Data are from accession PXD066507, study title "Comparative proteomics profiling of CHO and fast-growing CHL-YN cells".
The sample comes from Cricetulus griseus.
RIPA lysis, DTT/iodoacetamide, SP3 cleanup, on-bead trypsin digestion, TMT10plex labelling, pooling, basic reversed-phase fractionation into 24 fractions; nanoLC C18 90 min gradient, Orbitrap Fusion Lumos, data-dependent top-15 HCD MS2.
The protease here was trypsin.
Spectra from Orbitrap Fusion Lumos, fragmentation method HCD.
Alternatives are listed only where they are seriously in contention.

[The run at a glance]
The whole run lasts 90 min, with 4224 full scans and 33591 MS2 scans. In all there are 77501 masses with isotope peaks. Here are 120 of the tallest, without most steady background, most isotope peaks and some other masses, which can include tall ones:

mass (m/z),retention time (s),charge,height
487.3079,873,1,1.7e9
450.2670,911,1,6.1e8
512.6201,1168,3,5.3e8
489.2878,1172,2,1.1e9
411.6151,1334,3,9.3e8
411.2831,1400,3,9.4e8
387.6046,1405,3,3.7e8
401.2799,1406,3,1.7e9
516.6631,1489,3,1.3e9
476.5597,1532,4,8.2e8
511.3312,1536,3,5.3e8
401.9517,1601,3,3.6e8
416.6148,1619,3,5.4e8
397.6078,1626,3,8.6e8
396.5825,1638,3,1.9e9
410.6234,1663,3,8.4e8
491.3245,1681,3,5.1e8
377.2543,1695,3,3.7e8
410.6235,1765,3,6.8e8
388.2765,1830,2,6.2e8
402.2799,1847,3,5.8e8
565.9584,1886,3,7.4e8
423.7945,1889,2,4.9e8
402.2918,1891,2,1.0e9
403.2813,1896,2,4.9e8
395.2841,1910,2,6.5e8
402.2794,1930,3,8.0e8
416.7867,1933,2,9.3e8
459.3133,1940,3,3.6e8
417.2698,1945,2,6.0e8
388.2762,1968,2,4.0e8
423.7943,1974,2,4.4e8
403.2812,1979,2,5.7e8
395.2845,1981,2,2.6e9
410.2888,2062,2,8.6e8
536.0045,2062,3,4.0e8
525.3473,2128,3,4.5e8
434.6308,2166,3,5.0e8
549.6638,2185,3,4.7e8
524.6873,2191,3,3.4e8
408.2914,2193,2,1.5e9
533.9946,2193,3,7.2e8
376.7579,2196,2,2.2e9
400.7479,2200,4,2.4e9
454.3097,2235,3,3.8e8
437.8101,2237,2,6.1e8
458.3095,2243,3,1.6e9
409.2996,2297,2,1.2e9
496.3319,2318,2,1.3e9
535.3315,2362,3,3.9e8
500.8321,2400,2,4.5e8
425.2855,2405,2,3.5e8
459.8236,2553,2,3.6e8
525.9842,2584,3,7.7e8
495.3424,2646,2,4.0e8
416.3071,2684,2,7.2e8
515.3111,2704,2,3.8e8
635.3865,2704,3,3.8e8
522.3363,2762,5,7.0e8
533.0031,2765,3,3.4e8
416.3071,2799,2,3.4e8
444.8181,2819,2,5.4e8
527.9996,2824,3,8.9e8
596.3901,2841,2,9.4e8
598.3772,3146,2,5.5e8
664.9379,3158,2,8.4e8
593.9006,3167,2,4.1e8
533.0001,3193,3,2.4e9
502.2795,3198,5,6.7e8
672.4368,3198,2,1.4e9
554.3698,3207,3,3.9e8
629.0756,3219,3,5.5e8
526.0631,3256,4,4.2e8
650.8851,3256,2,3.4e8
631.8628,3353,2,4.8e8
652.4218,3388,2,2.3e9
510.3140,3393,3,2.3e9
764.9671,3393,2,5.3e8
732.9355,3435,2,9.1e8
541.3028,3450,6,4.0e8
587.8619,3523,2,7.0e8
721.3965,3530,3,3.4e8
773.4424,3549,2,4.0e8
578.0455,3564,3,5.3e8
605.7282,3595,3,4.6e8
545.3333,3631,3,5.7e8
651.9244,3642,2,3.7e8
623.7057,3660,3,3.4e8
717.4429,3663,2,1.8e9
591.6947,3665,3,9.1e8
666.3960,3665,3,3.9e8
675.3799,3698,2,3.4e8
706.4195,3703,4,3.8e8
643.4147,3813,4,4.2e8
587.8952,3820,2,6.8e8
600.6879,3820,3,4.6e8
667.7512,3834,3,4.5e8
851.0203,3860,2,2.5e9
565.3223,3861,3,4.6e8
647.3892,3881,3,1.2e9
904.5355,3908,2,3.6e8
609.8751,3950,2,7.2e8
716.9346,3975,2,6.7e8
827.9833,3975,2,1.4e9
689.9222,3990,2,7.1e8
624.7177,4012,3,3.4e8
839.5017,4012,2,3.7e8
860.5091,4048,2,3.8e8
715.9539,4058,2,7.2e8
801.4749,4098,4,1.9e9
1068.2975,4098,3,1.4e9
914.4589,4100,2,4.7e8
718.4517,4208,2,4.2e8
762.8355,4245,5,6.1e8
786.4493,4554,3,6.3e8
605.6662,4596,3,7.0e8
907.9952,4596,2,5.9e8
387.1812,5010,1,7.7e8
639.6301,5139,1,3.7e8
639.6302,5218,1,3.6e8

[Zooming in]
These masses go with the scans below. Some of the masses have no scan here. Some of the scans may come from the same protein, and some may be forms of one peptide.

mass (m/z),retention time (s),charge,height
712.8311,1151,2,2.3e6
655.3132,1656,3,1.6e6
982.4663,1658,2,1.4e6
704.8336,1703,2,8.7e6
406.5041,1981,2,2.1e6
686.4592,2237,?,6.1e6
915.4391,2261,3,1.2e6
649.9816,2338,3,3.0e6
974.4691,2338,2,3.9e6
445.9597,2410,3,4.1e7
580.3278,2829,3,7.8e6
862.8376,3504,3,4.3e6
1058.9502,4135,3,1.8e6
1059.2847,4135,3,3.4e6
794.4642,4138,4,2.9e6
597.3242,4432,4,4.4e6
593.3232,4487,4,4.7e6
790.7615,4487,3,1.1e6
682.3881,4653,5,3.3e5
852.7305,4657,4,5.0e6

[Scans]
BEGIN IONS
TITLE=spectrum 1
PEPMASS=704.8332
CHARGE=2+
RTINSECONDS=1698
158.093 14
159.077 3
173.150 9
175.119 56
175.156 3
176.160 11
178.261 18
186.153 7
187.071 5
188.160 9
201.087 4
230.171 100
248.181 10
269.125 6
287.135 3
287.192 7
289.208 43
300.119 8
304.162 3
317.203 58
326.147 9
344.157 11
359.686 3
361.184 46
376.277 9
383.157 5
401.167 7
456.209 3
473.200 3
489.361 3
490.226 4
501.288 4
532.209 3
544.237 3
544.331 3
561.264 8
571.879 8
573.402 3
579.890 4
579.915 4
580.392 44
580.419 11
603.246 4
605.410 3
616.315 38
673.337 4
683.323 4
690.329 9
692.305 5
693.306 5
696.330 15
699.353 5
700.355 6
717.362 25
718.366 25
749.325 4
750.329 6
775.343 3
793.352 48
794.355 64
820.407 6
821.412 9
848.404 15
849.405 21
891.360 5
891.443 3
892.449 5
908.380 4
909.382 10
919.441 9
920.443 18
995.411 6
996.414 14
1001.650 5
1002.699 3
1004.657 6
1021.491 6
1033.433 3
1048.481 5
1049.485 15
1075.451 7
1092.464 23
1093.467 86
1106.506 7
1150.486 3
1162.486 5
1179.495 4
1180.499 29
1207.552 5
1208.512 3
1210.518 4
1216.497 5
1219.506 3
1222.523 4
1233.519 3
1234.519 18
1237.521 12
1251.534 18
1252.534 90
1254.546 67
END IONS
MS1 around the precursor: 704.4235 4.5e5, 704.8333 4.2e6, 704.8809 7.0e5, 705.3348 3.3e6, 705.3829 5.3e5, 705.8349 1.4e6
Peptide: (+229.16)-SPSDTMAEGER
Estimated probability: 0.99
Alternatives: none found
Peak labels:
| m/z | ion |
|---|---|
| 158.093 | y1-NH3 |
| 175.119 | y1 |
| 230.171 | cleaved tag |
| 287.135 | y2-NH3 |
| 289.208 | a1 |
| 300.119 | internal PSD |
| 304.162 | y2 |
| 317.203 | b1 |
| 344.157 | y3-NH3 |
| 361.184 | y3 |
| 401.167 | internal PSDT |
| 473.200 | y4-NH3 |
| 490.226 | y4 |
| 501.288 | b3 |
| 532.209 | internal PSDTM |
| 544.237 | y5-NH3 |
| 561.264 | y5 |
| 603.246 | internal PSDTMA |
| 616.315 | b4 |
| 692.305 | y6 |
| 699.353 | b5-H2O |
| 717.362 | b5 |
| 775.343 | y7-H2O |
| 793.352 | y7 |
| 820.407 | a6 |
| 848.404 | b6 |
| 891.360 | y8-NH3 |
| 891.443 | a7 |
| 908.380 | y8 |
| 919.441 | b7 |
| 995.411 | y9 |
| 1048.481 | b8 |
| 1092.464 | y10 |

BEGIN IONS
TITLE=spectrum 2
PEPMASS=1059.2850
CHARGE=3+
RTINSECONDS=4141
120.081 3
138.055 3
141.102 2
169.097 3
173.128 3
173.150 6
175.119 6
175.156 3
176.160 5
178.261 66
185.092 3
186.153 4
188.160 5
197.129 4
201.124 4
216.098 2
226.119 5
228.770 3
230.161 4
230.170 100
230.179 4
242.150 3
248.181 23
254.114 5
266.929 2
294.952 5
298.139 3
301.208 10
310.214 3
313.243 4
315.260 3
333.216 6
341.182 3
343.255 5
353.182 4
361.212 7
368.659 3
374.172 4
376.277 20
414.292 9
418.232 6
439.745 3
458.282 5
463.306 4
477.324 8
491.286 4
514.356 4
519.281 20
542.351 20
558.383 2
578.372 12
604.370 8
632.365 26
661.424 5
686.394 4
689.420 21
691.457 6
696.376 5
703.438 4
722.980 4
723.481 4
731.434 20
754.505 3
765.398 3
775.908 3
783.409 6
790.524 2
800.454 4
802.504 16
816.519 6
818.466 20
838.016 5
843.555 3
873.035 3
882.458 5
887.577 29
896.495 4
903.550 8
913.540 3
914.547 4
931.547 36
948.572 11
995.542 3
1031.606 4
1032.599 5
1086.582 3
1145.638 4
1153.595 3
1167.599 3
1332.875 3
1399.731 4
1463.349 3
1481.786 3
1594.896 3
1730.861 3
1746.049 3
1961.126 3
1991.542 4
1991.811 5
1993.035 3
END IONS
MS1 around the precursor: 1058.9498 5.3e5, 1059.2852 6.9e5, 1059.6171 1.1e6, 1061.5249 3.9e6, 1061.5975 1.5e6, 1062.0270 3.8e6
Peptide: (+229.16)-MGTLVSLEPSSVANDISK(+229.16)PVLTTK(+229.16) via the M+1 peak
Estimated probability: 0.98
Alternatives: none found
Peak labels:
| m/z | ion |
|---|---|
| 230.161 | y2-H2O(2+) |
| 230.170 | cleaved tag |
| 310.214 | internal PVL |
| 333.216 | a1 |
| 361.212 | b1 |
| 376.277 | y1 |
| 418.232 | b2 |
| 477.324 | y2 |
| 491.286 | a3 |
| 519.281 | b3 |
| 542.351 | internal SK(+229.16)P |
| 558.383 | internal ISK(+229.16) |
| 578.372 | y3 |
| 604.370 | a4 |
| 632.365 | b4 |
| 691.457 | y4 |
| 703.438 | a5 |
| 722.980 | y9(2+) |
| 723.481 | y9(2+) 13C |
| 731.434 | b5 |
| 790.524 | y5 |
| 800.454 | b6-H2O |
| 818.466 | b6 |
| 873.035 | y12(2+) |
| 887.577 | y6 |
| 903.550 | a7 |
| 913.540 | b7-H2O |
| 914.547 | b7-H2O 13C |
| 931.547 | b7 |

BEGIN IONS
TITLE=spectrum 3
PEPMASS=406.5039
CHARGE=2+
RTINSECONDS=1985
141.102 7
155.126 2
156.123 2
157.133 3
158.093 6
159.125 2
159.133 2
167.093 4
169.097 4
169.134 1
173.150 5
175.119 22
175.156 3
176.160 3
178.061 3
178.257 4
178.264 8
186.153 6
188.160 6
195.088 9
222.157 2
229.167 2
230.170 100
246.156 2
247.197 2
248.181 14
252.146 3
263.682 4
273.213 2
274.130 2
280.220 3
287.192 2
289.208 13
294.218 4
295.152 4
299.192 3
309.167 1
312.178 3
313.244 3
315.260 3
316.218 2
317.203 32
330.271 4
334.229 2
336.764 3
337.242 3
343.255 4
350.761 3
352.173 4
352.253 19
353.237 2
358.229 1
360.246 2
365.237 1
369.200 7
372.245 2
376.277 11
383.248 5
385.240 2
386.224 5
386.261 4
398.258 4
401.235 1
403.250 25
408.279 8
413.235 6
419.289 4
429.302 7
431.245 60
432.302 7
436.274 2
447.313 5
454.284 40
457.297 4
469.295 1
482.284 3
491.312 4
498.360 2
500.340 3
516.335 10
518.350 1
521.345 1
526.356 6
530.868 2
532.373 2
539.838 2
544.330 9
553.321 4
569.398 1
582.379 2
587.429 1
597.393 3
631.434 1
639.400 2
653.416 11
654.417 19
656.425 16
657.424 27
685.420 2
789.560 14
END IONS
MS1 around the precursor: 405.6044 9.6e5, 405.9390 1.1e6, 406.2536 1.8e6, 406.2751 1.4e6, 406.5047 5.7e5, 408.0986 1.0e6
Peptide: no confident match

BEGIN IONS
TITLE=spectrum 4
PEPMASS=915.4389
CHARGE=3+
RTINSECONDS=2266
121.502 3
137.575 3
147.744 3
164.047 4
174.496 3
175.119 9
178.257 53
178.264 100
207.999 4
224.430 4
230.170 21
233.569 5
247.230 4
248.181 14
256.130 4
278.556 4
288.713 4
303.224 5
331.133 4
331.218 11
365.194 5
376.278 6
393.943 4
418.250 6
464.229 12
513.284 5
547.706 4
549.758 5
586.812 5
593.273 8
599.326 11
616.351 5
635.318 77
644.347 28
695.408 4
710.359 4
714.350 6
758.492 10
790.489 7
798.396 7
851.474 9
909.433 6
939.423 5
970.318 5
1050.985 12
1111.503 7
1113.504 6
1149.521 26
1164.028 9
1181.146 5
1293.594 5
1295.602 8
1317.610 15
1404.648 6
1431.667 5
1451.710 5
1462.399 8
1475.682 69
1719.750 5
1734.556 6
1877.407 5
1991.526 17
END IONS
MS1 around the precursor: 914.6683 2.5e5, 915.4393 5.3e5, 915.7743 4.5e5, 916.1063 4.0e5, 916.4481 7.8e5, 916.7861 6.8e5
Peptide: (+229.16)-TSPEPQREN(+0.98)ASPAPGTTAEEAMSR
Estimated probability: 0.90
Alternatives: none found
Peak labels:
| m/z | ion |
|---|---|
| 175.119 | y1 |
| 230.170 | cleaved tag |
| 256.130 | internal ASP |
| 303.224 | a1 |
| 331.218 | b1 |
| 418.250 | b2 |
| 464.229 | y4 |
| 513.284 | b7(2+) |
| 593.273 | y5 |
| 616.351 | a4 |
| 635.318 | b9(2+) |
| 644.347 | b4 |
| 714.350 | b11(2+) |
| 798.396 | b13(2+) |
| 909.433 | p-H2O(3+) |
| 1050.985 | y20(2+) |
| 1149.521 | y11 |
| 1164.028 | y22(2+) |
| 1317.610 | y13 |
| 1404.648 | y14 |
| 1475.682 | y15 |
| 1719.750 | y17 |

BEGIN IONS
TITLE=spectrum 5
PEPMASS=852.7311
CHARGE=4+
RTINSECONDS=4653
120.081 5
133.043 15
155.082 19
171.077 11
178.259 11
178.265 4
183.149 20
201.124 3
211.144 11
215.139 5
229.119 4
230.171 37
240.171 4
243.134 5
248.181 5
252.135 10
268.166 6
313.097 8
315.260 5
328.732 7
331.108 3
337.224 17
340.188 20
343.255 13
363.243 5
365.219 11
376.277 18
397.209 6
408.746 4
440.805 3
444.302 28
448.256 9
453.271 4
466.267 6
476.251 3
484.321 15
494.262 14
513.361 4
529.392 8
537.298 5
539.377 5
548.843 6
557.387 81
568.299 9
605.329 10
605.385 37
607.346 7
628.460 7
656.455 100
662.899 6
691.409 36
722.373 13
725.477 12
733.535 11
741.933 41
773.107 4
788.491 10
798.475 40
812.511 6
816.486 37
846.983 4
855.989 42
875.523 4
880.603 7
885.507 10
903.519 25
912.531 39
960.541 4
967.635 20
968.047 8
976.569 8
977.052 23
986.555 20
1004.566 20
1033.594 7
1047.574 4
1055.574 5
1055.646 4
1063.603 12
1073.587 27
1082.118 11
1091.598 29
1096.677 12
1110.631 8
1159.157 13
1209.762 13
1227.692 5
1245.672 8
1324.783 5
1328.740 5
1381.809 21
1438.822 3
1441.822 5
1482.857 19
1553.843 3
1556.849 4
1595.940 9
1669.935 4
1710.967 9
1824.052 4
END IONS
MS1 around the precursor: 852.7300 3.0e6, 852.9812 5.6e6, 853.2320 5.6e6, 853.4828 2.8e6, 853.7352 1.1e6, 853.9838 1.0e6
Peptide: (+229.16)-LTLVC(+57.02)STSPGPLELDLTGDLESFK(+229.16)K(+229.16)
Estimated probability: 0.99
Alternatives: none found
Peak labels:
| m/z | ion |
|---|---|
| 120.081 | Imm-F |
| 133.043 | Imm-C(cam) |
| 155.082 | internal PG |
| 183.149 | internal PL-CO |
| 201.124 | internal LD-CO |
| 211.144 | internal PL |
| 215.139 | internal TL |
| 229.119 | internal LD |
| 230.171 | cleaved tag |
| 243.134 | internal LE |
| 252.135 | internal PGP |
| 268.166 | internal GPL |
| 315.260 | a1 |
| 340.188 | internal PLE |
| 343.255 | b1 |
| 365.219 | internal PGPL |
| 376.277 | y1 |
| 397.209 | internal GPLE |
| 440.805 | y3(2+) |
| 444.302 | b2 |
| 453.271 | internal PLEL |
| 484.321 | y4(2+) |
| 494.262 | internal PGPLE |
| 529.392 | a3 |
| 539.377 | b3-H2O |
| 548.843 | y5(2+) |
| 557.387 | b3 |
| 568.299 | internal PLELD |
| 605.385 | y6(2+) |
| 607.346 | internal PGPLEL |
| 628.460 | a4 |
| 656.455 | b4 |
| 662.899 | y7(2+) |
| 691.409 | y8(2+) |
| 733.535 | y2 |
| 741.933 | y9(2+) |
| 773.107 | y17(3+) |
| 788.491 | a5 |
| 798.475 | y10(2+) |
| 816.486 | b5 |
| 846.983 | y11-H2O(2+) |
| 855.989 | y11(2+) |
| 875.523 | a6 |
| 880.603 | y3 |
| 885.507 | b6-H2O |
| 903.519 | b6 |
| 912.531 | y12(2+) |
| 967.635 | y4 |
| 968.047 | y13-H2O(2+) |
| 976.569 | a7 |
| 977.052 | y13(2+) |
| 986.555 | b7-H2O |
| 1004.566 | b7 |
| 1033.594 | y14(2+) |
| 1063.603 | a8 |
| 1073.587 | b8-H2O |
| 1082.118 | y15(2+) |
| 1091.598 | b8 |
| 1096.677 | y5 |
| 1110.631 | y16(2+) |
| 1159.157 | y17(2+) |
| 1209.762 | y6 |
| 1245.672 | b10 |
| 1324.783 | y7 |
| 1381.809 | y8 |
| 1482.857 | y9 |
| 1595.940 | y10 |
| 1710.967 | y11 |
| 1824.052 | y12 |

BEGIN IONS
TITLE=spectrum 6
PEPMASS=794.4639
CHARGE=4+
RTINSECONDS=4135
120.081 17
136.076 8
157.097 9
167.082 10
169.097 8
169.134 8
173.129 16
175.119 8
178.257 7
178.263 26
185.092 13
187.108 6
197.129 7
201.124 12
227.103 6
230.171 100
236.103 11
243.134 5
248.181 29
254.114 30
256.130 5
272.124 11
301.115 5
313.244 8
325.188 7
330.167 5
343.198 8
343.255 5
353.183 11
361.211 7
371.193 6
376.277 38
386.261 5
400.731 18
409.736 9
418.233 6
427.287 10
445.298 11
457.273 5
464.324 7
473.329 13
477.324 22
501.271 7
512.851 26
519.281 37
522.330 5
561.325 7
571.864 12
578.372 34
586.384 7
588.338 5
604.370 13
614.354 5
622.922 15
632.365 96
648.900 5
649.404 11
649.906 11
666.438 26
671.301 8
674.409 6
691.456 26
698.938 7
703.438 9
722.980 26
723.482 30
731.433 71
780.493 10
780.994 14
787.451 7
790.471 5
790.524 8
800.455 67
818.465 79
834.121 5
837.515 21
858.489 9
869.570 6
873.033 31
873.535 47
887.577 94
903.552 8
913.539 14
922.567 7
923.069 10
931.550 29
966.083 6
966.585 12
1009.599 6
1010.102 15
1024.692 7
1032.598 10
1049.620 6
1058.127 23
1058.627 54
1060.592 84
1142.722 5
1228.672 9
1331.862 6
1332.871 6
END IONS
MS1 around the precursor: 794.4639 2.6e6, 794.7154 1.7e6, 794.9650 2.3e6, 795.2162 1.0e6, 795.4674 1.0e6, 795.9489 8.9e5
Peptide: (+229.16)-MGTLVSLEPSSVANDISK(+229.16)PVLTTK(+229.16)
Estimated probability: 0.99
Alternatives: none found
Peak labels:
| m/z | ion |
|---|---|
| 157.097 | internal PS-CO |
| 167.082 | internal PS-H2O |
| 169.097 | internal VS-H2O |
| 169.134 | internal PV-CO |
| 173.129 | internal SL-CO |
| 185.092 | internal PS |
| 187.108 | internal VS |
| 197.129 | internal PV |
| 201.124 | internal SL |
| 227.103 | internal EP |
| 230.171 | cleaved tag |
| 243.134 | internal LE |
| 254.114 | internal PSS-H2O |
| 272.124 | internal PSS |
| 301.115 | internal AND |
| 330.167 | internal SLE |
| 361.211 | b1 |
| 371.193 | internal PSSV |
| 376.277 | y1 |
| 418.233 | b2 |
| 427.287 | internal SK(+229.16)-H2O |
| 445.298 | internal SK(+229.16) |
| 477.324 | y2 |
| 501.271 | b3-H2O |
| 519.281 | b3 |
| 578.372 | y3 |
| 604.370 | a4 |
| 614.354 | b4-H2O |
| 622.922 | y7(2+) |
| 632.365 | b4 |
| 666.438 | y8(2+) |
| 691.456 | y4 |
| 703.438 | a5 |
| 722.980 | y9(2+) |
| 723.482 | y9(2+) 13C |
| 731.433 | b5 |
| 780.493 | y10(2+) |
| 780.994 | y10(2+) 13C |
| 790.471 | a6 |
| 790.524 | y5 |
| 800.455 | b6-H2O |
| 818.465 | b6 |
| 837.515 | y11(2+) |
| 869.570 | y6-H2O |
| 873.033 | y12(2+) |
| 873.535 | y12(2+) 13C |
| 887.577 | y6 |
| 903.552 | a7 |
| 913.539 | b7-H2O |
| 922.567 | y13(2+) |
| 923.069 | y13(2+) 13C |
| 931.550 | b7 |
| 966.083 | y14(2+) |
| 966.585 | y14(2+) 13C |
| 1009.599 | y15(2+) |
| 1032.598 | a8 |
| 1049.620 | y16-NH3(2+) |
| 1058.127 | y16(2+) |
| 1058.627 | y16(2+) 13C |
| 1060.592 | b8 |
| 1331.862 | y8 |
| 1332.871 | y8 13C |

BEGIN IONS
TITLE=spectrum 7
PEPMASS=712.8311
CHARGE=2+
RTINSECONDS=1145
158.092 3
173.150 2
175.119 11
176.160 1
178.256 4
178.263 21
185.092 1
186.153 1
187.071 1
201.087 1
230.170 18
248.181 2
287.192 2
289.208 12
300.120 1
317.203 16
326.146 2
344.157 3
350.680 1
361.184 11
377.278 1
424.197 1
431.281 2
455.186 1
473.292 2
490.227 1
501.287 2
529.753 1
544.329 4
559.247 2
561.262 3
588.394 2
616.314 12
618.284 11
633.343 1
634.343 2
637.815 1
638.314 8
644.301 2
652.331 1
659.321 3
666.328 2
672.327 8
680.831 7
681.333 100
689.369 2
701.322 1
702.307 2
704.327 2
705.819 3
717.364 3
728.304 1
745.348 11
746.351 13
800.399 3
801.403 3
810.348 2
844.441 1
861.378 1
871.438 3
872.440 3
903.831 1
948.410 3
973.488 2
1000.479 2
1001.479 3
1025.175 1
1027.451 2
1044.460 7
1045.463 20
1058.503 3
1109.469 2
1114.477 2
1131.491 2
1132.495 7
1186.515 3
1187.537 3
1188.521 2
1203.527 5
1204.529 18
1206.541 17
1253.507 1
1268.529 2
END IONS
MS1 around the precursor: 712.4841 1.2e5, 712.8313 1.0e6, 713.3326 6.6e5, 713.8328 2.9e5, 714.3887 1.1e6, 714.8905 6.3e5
Relative to scan 1, the neutral mass is about 16.00 Da heavier. Shared peaks include that scan's b1, b3, b4, b5, y1, y3, y4 and y5.
Peptide: (+229.16)-SPSDTM(+15.99)AEGER
Estimated probability: 0.99
Alternatives: none found
Peak labels:
| m/z | ion |
|---|---|
| 158.092 | y1-NH3 |
| 175.119 | y1 |
| 230.170 | cleaved tag |
| 289.208 | a1 |
| 317.203 | b1 |
| 344.157 | y3-NH3 |
| 361.184 | y3 |
| 473.292 | a3 |
| 490.227 | y4 |
| 501.287 | b3 |
| 561.262 | y5 |
| 616.314 | b4 |
| 644.301 | y6-CH4SO |
| 680.831 | p-CH4SO(2+) |
| 689.369 | a5 |
| 717.364 | b5 |
| 745.348 | y7-CH4SO |
| 800.399 | b6-CH4SO |
| 801.403 | b6-CH4SO 13C |
| 871.438 | b7-CH4SO |
| 1000.479 | b8-CH4SO |
| 1044.460 | y10-CH4SO |

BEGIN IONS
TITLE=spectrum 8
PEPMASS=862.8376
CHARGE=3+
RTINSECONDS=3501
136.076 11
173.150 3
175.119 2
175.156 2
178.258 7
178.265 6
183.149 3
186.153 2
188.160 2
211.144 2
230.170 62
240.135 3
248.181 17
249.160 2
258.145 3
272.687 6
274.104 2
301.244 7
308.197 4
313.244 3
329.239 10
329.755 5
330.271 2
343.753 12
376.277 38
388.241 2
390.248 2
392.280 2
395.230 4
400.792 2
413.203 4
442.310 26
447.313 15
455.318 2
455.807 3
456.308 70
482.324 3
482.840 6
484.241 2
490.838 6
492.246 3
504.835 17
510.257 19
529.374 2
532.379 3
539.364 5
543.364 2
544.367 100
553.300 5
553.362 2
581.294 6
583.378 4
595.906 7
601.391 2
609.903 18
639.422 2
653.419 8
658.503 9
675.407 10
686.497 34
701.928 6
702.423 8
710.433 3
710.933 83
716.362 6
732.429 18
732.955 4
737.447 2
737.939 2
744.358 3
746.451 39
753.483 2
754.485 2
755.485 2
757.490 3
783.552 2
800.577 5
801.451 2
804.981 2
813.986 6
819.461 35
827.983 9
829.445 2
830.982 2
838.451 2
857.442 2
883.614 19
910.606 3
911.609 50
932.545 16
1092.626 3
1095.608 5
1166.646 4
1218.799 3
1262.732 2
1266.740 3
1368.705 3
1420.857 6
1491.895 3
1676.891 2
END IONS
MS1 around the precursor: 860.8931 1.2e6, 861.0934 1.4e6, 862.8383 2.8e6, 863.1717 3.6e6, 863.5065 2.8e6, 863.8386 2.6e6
Peptide: (+229.16)-VK(+229.16)PQPPLSDAYLSGMPAK(+229.16)
Estimated probability: 0.99
Alternatives: none found
Peak labels:
| m/z | ion |
|---|---|
| 136.076 | Imm-Y |
| 183.149 | internal PL-CO |
| 211.144 | internal PL |
| 230.170 | cleaved tag |
| 240.135 | internal LSG-H2O |
| 258.145 | internal LSG |
| 272.687 | y3(2+) |
| 274.104 | internal SDA |
| 301.244 | a1 |
| 308.197 | internal PPL |
| 329.239 | b1 |
| 343.753 | b2(2+) |
| 376.277 | y1 |
| 392.280 | b3(2+) |
| 395.230 | internal PPLS |
| 413.203 | internal PLSD |
| 447.313 | y2 |
| 455.318 | internal K(+229.16)P |
| 456.308 | b4(2+) |
| 484.241 | internal PLSDA |
| 504.835 | b5(2+) |
| 510.257 | internal PPLSD |
| 544.367 | y3 |
| 553.362 | b6(2+) |
| 581.294 | internal PPLSDA |
| 583.378 | internal K(+229.16)PQ |
| 601.391 | b7-NH3(2+) |
| 609.903 | b7(2+) |
| 653.419 | b8(2+) |
| 658.503 | a2 |
| 675.407 | y4 |
| 686.497 | b2 |
| 701.928 | b9-H2O(2+) |
| 702.423 | b9-NH3(2+) |
| 710.933 | b9(2+) |
| 732.429 | y5 |
| 737.447 | b10-H2O(2+) |
| 737.939 | b10-NH3(2+) |
| 746.451 | b10(2+) |
| 783.552 | b3 |
| 801.451 | y6-H2O |
| 819.461 | y6 |
| 827.983 | b11(2+) |
| 829.445 | y14-H2O(2+) |
| 838.451 | y14(2+) |
| 883.614 | a4 |
| 911.609 | b4 |
| 932.545 | y7 |
| 1095.608 | y8 |
| 1166.646 | y9 |
| 1218.799 | b7 |
| 1368.705 | y11 |
| 1420.857 | b9 |
| 1491.895 | b10 |

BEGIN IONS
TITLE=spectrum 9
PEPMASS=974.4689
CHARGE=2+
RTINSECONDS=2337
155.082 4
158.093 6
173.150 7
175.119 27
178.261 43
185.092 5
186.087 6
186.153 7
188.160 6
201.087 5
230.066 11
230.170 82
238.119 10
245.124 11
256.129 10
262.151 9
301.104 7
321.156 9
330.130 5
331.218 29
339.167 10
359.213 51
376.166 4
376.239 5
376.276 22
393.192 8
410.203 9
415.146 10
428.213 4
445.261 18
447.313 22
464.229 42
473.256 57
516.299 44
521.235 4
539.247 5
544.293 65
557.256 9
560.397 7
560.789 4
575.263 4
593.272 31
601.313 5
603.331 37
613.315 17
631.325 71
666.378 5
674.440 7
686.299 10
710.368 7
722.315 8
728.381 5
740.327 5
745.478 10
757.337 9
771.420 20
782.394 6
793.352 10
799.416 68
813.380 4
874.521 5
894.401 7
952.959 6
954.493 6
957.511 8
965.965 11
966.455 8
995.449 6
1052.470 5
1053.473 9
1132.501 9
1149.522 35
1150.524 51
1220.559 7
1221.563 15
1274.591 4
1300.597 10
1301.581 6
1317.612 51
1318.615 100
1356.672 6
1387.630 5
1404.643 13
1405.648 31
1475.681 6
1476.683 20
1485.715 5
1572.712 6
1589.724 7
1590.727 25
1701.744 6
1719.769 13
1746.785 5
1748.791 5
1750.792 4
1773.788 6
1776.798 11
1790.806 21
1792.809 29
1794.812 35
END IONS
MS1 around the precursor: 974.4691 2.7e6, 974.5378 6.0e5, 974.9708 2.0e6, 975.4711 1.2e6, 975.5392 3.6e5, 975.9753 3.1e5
Relative to scan 4, the neutral mass is about 796.37 Da lighter. Shared peaks include that scan's y1, y4, y5, y11, y13, y14 and y15.
Peptide: (+229.16)-ENASPAPGTTAEEAMSR
Estimated probability: 0.99
Alternatives: none found
Peak labels:
| m/z | ion |
|---|---|
| 155.082 | internal PG |
| 158.093 | y1-NH3 |
| 175.119 | y1 |
| 185.092 | internal SP |
| 186.087 | internal NA |
| 201.087 | internal AE |
| 230.170 | cleaved tag |
| 238.119 | internal ASP-H2O |
| 245.124 | y2-NH3 |
| 256.129 | internal ASP |
| 262.151 | y2 |
| 330.130 | internal AEE |
| 331.218 | a1 |
| 359.213 | b1 |
| 376.166 | y3-NH3 |
| 393.192 | y3 |
| 428.213 | internal PGTTA |
| 445.261 | a2 |
| 464.229 | y4 |
| 473.256 | b2 |
| 516.299 | a3 |
| 544.293 | b3 |
| 557.256 | internal PGTTAE |
| 575.263 | y11(2+) |
| 593.272 | y5 |
| 603.331 | a4 |
| 613.315 | b4-H2O |
| 631.325 | b4 |
| 710.368 | b5-H2O |
| 722.315 | y6 |
| 728.381 | b5 |
| 771.420 | a6 |
| 782.394 | b6-NH3 |
| 793.352 | y7 |
| 799.416 | b6 |
| 894.401 | y8 |
| 995.449 | y9 |
| 1052.470 | y10 |
| 1132.501 | y11-NH3 |
| 1149.522 | y11 |
| 1220.559 | y12 |
| 1300.597 | y13-NH3 |
| 1317.612 | y13 |
| 1404.643 | y14 |
| 1475.681 | y15 |
| 1589.724 | y16 |

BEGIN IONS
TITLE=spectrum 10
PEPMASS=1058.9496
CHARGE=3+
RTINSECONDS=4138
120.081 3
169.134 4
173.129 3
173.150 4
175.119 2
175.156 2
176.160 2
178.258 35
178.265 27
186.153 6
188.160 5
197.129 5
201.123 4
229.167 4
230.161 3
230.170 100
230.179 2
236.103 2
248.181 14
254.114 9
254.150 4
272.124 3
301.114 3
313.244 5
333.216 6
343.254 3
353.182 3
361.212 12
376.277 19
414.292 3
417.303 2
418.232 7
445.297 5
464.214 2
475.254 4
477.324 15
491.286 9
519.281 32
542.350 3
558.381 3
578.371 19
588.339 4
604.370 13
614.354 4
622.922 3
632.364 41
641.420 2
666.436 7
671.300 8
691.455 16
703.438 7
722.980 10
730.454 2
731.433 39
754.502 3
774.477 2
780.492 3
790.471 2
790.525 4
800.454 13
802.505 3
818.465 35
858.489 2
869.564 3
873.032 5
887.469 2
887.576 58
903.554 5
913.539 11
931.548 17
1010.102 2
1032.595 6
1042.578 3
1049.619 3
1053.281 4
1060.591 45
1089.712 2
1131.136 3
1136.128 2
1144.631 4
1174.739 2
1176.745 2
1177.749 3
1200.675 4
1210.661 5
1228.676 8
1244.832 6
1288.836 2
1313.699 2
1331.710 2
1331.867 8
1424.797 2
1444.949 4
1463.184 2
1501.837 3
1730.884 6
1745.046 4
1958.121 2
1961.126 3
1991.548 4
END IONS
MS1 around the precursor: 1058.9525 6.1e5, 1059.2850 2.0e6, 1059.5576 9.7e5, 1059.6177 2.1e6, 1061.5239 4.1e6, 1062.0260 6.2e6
The same neutral mass as scan 6, at another charge and at about the same time. The peaks in common include that scan's y5, y6, y7(2+), y8, y8(2+), y9(2+), y10(2+) and y12(2+).
Peptide: (+229.16)-MGTLVSLEPSSVANDISK(+229.16)PVLTTK(+229.16)
Estimated probability: 0.99
Alternatives: none found
Peak labels:
| m/z | ion |
|---|---|
| 169.134 | internal PV-CO |
| 173.129 | internal SL-CO |
| 197.129 | internal PV |
| 201.123 | internal SL |
| 230.161 | y2-H2O(2+) |
| 230.170 | cleaved tag |
| 254.114 | internal PSS-H2O |
| 272.124 | internal PSS |
| 301.114 | internal AND |
| 333.216 | a1 |
| 361.212 | b1 |
| 376.277 | y1 |
| 417.303 | internal SK(+229.16)-CO |
| 418.232 | b2 |
| 445.297 | internal SK(+229.16) |
| 477.324 | y2 |
| 491.286 | a3 |
| 519.281 | b3 |
| 542.350 | internal SK(+229.16)P |
| 558.381 | internal ISK(+229.16) |
| 578.371 | y3 |
| 604.370 | a4 |
| 614.354 | b4-H2O |
| 622.922 | y7(2+) |
| 632.364 | b4 |
| 641.420 | internal SK(+229.16)PV |
| 666.436 | y8(2+) |
| 691.455 | y4 |
| 703.438 | a5 |
| 722.980 | y9(2+) |
| 731.433 | b5 |
| 780.492 | y10(2+) |
| 790.471 | a6 |
| 790.525 | y5 |
| 800.454 | b6-H2O |
| 818.465 | b6 |
| 869.564 | y6-H2O |
| 873.032 | y12(2+) |
| 887.576 | y6 |
| 903.554 | a7 |
| 913.539 | b7-H2O |
| 931.548 | b7 |
| 1032.595 | a8 |
| 1042.578 | b8-H2O |
| 1049.619 | y16-NH3(2+) |
| 1053.281 | p-NH3(3+) |
| 1060.591 | b8 |
| 1136.128 | b18-NH3(2+) |
| 1144.631 | b18(2+) |
| 1244.832 | y7 |
| 1313.699 | b11-H2O |
| 1331.710 | b11 |
| 1331.867 | y8 |
| 1444.949 | y9 |
| 1730.884 | b15 |
| 1745.046 | y12 |

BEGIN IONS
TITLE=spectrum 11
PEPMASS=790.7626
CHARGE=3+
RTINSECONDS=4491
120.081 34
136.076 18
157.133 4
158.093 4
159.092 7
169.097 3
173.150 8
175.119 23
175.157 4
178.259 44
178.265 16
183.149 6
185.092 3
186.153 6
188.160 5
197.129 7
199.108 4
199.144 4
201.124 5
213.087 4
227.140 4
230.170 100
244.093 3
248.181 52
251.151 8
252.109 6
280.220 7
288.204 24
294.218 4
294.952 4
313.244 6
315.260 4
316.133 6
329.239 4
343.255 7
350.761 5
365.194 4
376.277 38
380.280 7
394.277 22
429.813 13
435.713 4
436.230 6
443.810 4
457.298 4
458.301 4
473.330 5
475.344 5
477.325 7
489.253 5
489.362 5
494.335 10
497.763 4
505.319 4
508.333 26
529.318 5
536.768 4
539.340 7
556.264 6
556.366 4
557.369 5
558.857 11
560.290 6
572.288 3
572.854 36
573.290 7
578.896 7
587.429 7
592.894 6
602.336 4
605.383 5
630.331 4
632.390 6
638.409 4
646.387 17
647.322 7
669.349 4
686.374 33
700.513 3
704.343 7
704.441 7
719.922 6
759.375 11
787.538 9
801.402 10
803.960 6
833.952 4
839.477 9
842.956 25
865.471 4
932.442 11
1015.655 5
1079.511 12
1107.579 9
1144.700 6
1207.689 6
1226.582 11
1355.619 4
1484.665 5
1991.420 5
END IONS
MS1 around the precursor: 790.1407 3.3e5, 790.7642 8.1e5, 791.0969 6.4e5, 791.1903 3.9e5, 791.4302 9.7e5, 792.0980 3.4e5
Peptide: (+229.16)-K(+229.16)LSVEEFFMDLHNFR
Estimated probability: 0.99
Alternatives: none found
Peak labels:
| m/z | ion |
|---|---|
| 120.081 | Imm-F |
| 158.093 | y1-NH3 |
| 175.119 | y1 |
| 230.170 | cleaved tag |
| 294.218 | b1(2+) |
| 350.761 | b2(2+) |
| 365.194 | internal LHN |
| 394.277 | b3(2+) |
| 436.230 | y3 |
| 443.810 | b4(2+) |
| 508.333 | b5(2+) |
| 556.264 | y4-NH3 |
| 572.854 | b6(2+) |
| 573.290 | y4 |
| 587.429 | b1 |
| 646.387 | b7(2+) |
| 669.349 | y5-NH3 |
| 686.374 | y5 |
| 700.513 | b2 |
| 719.922 | b8(2+) |
| 787.538 | b3 |
| 801.402 | y6 |
| 833.952 | b10-H2O(2+) |
| 842.956 | b10(2+) |
| 932.442 | y7 |
| 1015.655 | b5 |
| 1079.511 | y8 |
| 1144.700 | b6 |
| 1226.582 | y9 |
| 1355.619 | y10 |
| 1484.665 | y11 |

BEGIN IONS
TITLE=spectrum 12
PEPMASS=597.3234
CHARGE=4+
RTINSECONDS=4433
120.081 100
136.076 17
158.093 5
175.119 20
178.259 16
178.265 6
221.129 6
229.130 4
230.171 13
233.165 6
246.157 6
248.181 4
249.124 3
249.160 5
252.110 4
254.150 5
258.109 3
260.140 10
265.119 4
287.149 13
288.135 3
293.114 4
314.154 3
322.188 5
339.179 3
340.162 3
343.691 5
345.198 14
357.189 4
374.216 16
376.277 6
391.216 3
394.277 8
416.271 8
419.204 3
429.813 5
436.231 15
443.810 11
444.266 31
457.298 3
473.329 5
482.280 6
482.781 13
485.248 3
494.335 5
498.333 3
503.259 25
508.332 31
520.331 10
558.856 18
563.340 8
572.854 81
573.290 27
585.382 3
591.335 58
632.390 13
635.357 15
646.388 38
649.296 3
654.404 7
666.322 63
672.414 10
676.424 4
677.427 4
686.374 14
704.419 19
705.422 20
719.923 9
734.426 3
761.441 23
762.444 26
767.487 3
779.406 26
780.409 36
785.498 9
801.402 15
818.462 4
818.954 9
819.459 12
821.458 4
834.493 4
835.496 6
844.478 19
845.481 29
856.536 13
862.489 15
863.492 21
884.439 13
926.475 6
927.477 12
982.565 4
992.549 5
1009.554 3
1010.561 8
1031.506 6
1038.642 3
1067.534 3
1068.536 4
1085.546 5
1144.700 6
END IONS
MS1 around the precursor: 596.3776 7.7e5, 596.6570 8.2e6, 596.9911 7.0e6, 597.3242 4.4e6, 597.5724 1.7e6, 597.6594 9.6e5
Compared with scan 11, this peptide measures about 16.00 Da heavier. The peaks in common include that scan's b6(2+), b7(2+), b8(2+), y1, y3, y4, y5 and y6.
Peptide: (+229.16)-K(+229.16)LSVEEFFM(+15.99)DLHNFR
Estimated probability: 0.99
Alternatives: none found
Peak labels:
| m/z | ion |
|---|---|
| 120.081 | Imm-F |
| 158.093 | y1-NH3 |
| 175.119 | y1 |
| 230.171 | cleaved tag |
| 287.149 | y4(2+) |
| 322.188 | y2 |
| 343.691 | y5(2+) |
| 394.277 | b3(2+) |
| 419.204 | y3-NH3 |
| 436.231 | y3 |
| 443.810 | b4(2+) |
| 508.332 | b5(2+) |
| 572.854 | b6(2+) |
| 573.290 | y4 |
| 646.388 | b7(2+) |
| 686.374 | y5 |
| 719.923 | b8(2+) |
| 801.402 | y6 |
| 884.439 | y7-CH4SO |
| 1031.506 | y8-CH4SO |
| 1144.700 | b6 |
Apparently also in the isolation window: (+229.16)-DVFLGTFLYEQAR, 3+, precursor 596.66. Ions: y2 246.157, y3 374.216, b2 444.266, y4 503.259, b3 591.335, y5 666.322, b4 704.419, b5 761.441, y6 779.406, b6 862.489, y7 926.475, b7 1009.554

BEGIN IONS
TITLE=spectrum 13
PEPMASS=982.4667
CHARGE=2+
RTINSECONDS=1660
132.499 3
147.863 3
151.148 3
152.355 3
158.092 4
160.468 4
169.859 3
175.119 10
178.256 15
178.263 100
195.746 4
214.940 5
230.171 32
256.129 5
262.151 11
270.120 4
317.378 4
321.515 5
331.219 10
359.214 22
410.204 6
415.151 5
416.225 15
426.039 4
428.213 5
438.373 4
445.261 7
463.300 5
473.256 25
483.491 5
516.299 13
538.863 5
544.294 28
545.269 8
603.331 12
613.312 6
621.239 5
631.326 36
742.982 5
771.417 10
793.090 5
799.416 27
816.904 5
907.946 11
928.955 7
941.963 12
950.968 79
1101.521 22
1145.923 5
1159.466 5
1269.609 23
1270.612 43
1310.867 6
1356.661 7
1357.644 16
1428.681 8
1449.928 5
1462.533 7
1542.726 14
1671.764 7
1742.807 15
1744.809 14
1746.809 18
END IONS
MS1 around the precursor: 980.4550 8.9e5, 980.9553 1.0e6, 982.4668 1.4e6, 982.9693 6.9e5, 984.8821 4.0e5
Relative to scan 9, this peptide measures about 16.00 Da heavier. Recurring here: that scan's b1, b2, b3, b4, b6, y1 and y2.
Peptide: (+229.16)-ENASPAPGTTAEEAM(+15.99)SR
Estimated probability: 0.90
Alternatives: none found
Peak labels:
| m/z | ion |
|---|---|
| 158.092 | y1-NH3 |
| 175.119 | y1 |
| 230.171 | cleaved tag |
| 256.129 | internal ASP |
| 262.151 | y2 |
| 331.219 | a1 |
| 359.214 | b1 |
| 416.225 | y4-CH4SO |
| 428.213 | internal PGTTA |
| 445.261 | a2 |
| 473.256 | b2 |
| 516.299 | a3 |
| 544.294 | b3 |
| 545.269 | y5-CH4SO |
| 603.331 | a4 |
| 613.312 | b4-H2O |
| 631.326 | b4 |
| 771.417 | a6 |
| 799.416 | b6 |
| 1101.521 | y11-CH4SO |
| 1269.609 | y13-CH4SO |

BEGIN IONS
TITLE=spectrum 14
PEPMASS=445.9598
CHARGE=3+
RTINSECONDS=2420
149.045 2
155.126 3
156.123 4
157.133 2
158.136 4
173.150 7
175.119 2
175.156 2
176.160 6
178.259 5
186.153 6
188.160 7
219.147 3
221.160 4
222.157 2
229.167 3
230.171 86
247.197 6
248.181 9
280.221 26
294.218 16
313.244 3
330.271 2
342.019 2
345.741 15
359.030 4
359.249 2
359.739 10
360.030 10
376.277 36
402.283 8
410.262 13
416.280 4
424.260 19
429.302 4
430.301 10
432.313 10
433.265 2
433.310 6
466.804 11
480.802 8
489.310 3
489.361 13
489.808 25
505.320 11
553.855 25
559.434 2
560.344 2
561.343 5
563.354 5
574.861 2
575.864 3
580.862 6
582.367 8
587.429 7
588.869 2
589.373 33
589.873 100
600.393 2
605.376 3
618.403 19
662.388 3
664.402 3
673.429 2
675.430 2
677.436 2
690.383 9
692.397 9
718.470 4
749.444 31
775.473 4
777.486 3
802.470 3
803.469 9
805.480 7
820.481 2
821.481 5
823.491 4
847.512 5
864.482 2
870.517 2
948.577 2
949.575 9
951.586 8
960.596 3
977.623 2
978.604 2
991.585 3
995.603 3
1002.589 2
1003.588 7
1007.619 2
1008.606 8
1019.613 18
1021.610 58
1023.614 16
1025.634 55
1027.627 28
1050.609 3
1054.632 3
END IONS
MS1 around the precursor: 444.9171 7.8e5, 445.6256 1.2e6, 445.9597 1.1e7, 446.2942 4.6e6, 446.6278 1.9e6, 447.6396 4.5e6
Peptide: (+229.16)-VLYLELK(+229.16)
Estimated probability: 0.75
Alternatives: none found
Peak labels:
| m/z | ion |
|---|---|
| 230.171 | cleaved tag |
| 359.249 | y1-NH3 |
| 376.277 | y1 |
| 489.361 | y2 |
| 600.393 | y3-H2O |
| 605.376 | b3 |
| 618.403 | y3 |
| 718.470 | b4 |
| 847.512 | b5 |
| 960.596 | b6 |
| 1007.619 | y6 |

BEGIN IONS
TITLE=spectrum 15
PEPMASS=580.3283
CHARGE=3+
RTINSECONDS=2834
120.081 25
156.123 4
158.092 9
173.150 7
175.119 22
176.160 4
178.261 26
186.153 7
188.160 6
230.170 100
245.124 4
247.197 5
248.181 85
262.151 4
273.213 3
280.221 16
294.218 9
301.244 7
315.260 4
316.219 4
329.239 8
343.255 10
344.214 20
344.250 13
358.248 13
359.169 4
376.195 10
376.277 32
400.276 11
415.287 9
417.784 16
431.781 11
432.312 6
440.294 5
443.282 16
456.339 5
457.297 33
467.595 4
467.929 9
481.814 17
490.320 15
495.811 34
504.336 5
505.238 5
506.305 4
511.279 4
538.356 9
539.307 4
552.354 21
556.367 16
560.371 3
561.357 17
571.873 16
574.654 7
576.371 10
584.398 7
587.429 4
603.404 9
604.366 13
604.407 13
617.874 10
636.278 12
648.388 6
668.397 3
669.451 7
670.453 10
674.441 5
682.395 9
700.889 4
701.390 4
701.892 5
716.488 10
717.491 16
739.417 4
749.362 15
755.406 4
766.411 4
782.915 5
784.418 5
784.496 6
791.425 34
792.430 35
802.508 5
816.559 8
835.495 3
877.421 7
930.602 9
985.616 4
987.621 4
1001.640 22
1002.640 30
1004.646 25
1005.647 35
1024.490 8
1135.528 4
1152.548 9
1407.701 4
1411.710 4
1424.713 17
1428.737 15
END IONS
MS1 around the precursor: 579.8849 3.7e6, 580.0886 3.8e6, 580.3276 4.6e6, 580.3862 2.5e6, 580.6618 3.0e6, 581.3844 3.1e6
Peptide: (+229.16)-K(+229.16)QFQLMENSR
Estimated probability: 0.99
Alternatives: none found
Peak labels:
| m/z | ion |
|---|---|
| 120.081 | Imm-F |
| 158.092 | y1-NH3 |
| 175.119 | y1 |
| 230.170 | cleaved tag |
| 245.124 | y2-NH3 |
| 262.151 | y2 |
| 294.218 | b1(2+) |
| 358.248 | b2(2+) |
| 359.169 | y3-NH3 |
| 376.195 | y3 |
| 431.781 | b3(2+) |
| 495.811 | b4(2+) |
| 505.238 | y4 |
| 552.354 | b5(2+) |
| 574.654 | p-NH3(3+) |
| 587.429 | b1 |
| 617.874 | b6(2+) |
| 636.278 | y5 |
| 682.395 | b7(2+) |
| 739.417 | b8(2+) |
| 749.362 | y6 |
| 877.421 | y7 |
| 1024.490 | y8 |
| 1135.528 | y9-NH3 |
| 1152.548 | y9 |

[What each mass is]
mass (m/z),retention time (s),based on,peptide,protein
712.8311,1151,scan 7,(+229.16)-SPSDTM(+15.99)AEGER,Palm2akap2
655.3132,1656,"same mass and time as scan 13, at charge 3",(+229.16)-ENASPAPGTTAEEAM(+15.99)SR,Bag6
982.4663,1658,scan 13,(+229.16)-ENASPAPGTTAEEAM(+15.99)SR,Bag6
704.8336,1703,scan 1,(+229.16)-SPSDTMAEGER,Palm2akap2
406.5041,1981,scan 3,unlabelled,-
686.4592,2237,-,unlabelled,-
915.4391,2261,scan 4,(+229.16)-TSPEPQREN(+0.98)ASPAPGTTAEEAMSR,Bag6
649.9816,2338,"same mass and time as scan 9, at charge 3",(+229.16)-ENASPAPGTTAEEAMSR,Bag6
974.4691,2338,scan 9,(+229.16)-ENASPAPGTTAEEAMSR,Bag6
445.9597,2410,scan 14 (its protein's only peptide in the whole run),(+229.16)-VLYLELK(+229.16) (uncertain),"Mtg2, if the peptide is right (rests on one peptide)"
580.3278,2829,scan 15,(+229.16)-K(+229.16)QFQLMENSR,Palm2akap2
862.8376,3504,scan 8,(+229.16)-VK(+229.16)PQPPLSDAYLSGMPAK(+229.16),Bag6
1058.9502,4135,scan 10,(+229.16)-MGTLVSLEPSSVANDISK(+229.16)PVLTTK(+229.16),Transmembrane protein (A0A061I2J5)
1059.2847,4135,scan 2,(+229.16)-MGTLVSLEPSSVANDISK(+229.16)PVLTTK(+229.16) via the M+1 peak,Transmembrane protein (A0A061I2J5)
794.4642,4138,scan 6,(+229.16)-MGTLVSLEPSSVANDISK(+229.16)PVLTTK(+229.16),Transmembrane protein (A0A061I2J5)
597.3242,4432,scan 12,(+229.16)-K(+229.16)LSVEEFFM(+15.99)DLHNFR,Diaph1
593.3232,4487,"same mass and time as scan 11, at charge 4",(+229.16)-K(+229.16)LSVEEFFMDLHNFR,Diaph1
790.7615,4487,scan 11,(+229.16)-K(+229.16)LSVEEFFMDLHNFR,Diaph1
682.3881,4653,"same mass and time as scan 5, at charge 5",(+229.16)-LTLVC(+57.02)STSPGPLELDLTGDLESFK(+229.16)K(+229.16),Arhgdia
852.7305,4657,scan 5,(+229.16)-LTLVC(+57.02)STSPGPLELDLTGDLESFK(+229.16)K(+229.16),Arhgdia

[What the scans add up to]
- Scans 1, 7 and 15: 2 peptides of A-kinase anchor protein 2 isoform X6 (Palm2akap2, A0A9J7FIZ3). These scans cover residues 550-560 and 768-777 of its 1299 residues.
- Scans 4, 8, 9 and 13: 3 peptides of Large proline-rich protein BAG6 (Bag6, A0A9J7J2H4). These scans cover residues 1026-1049 and 1095-1112 of its 1195 residues.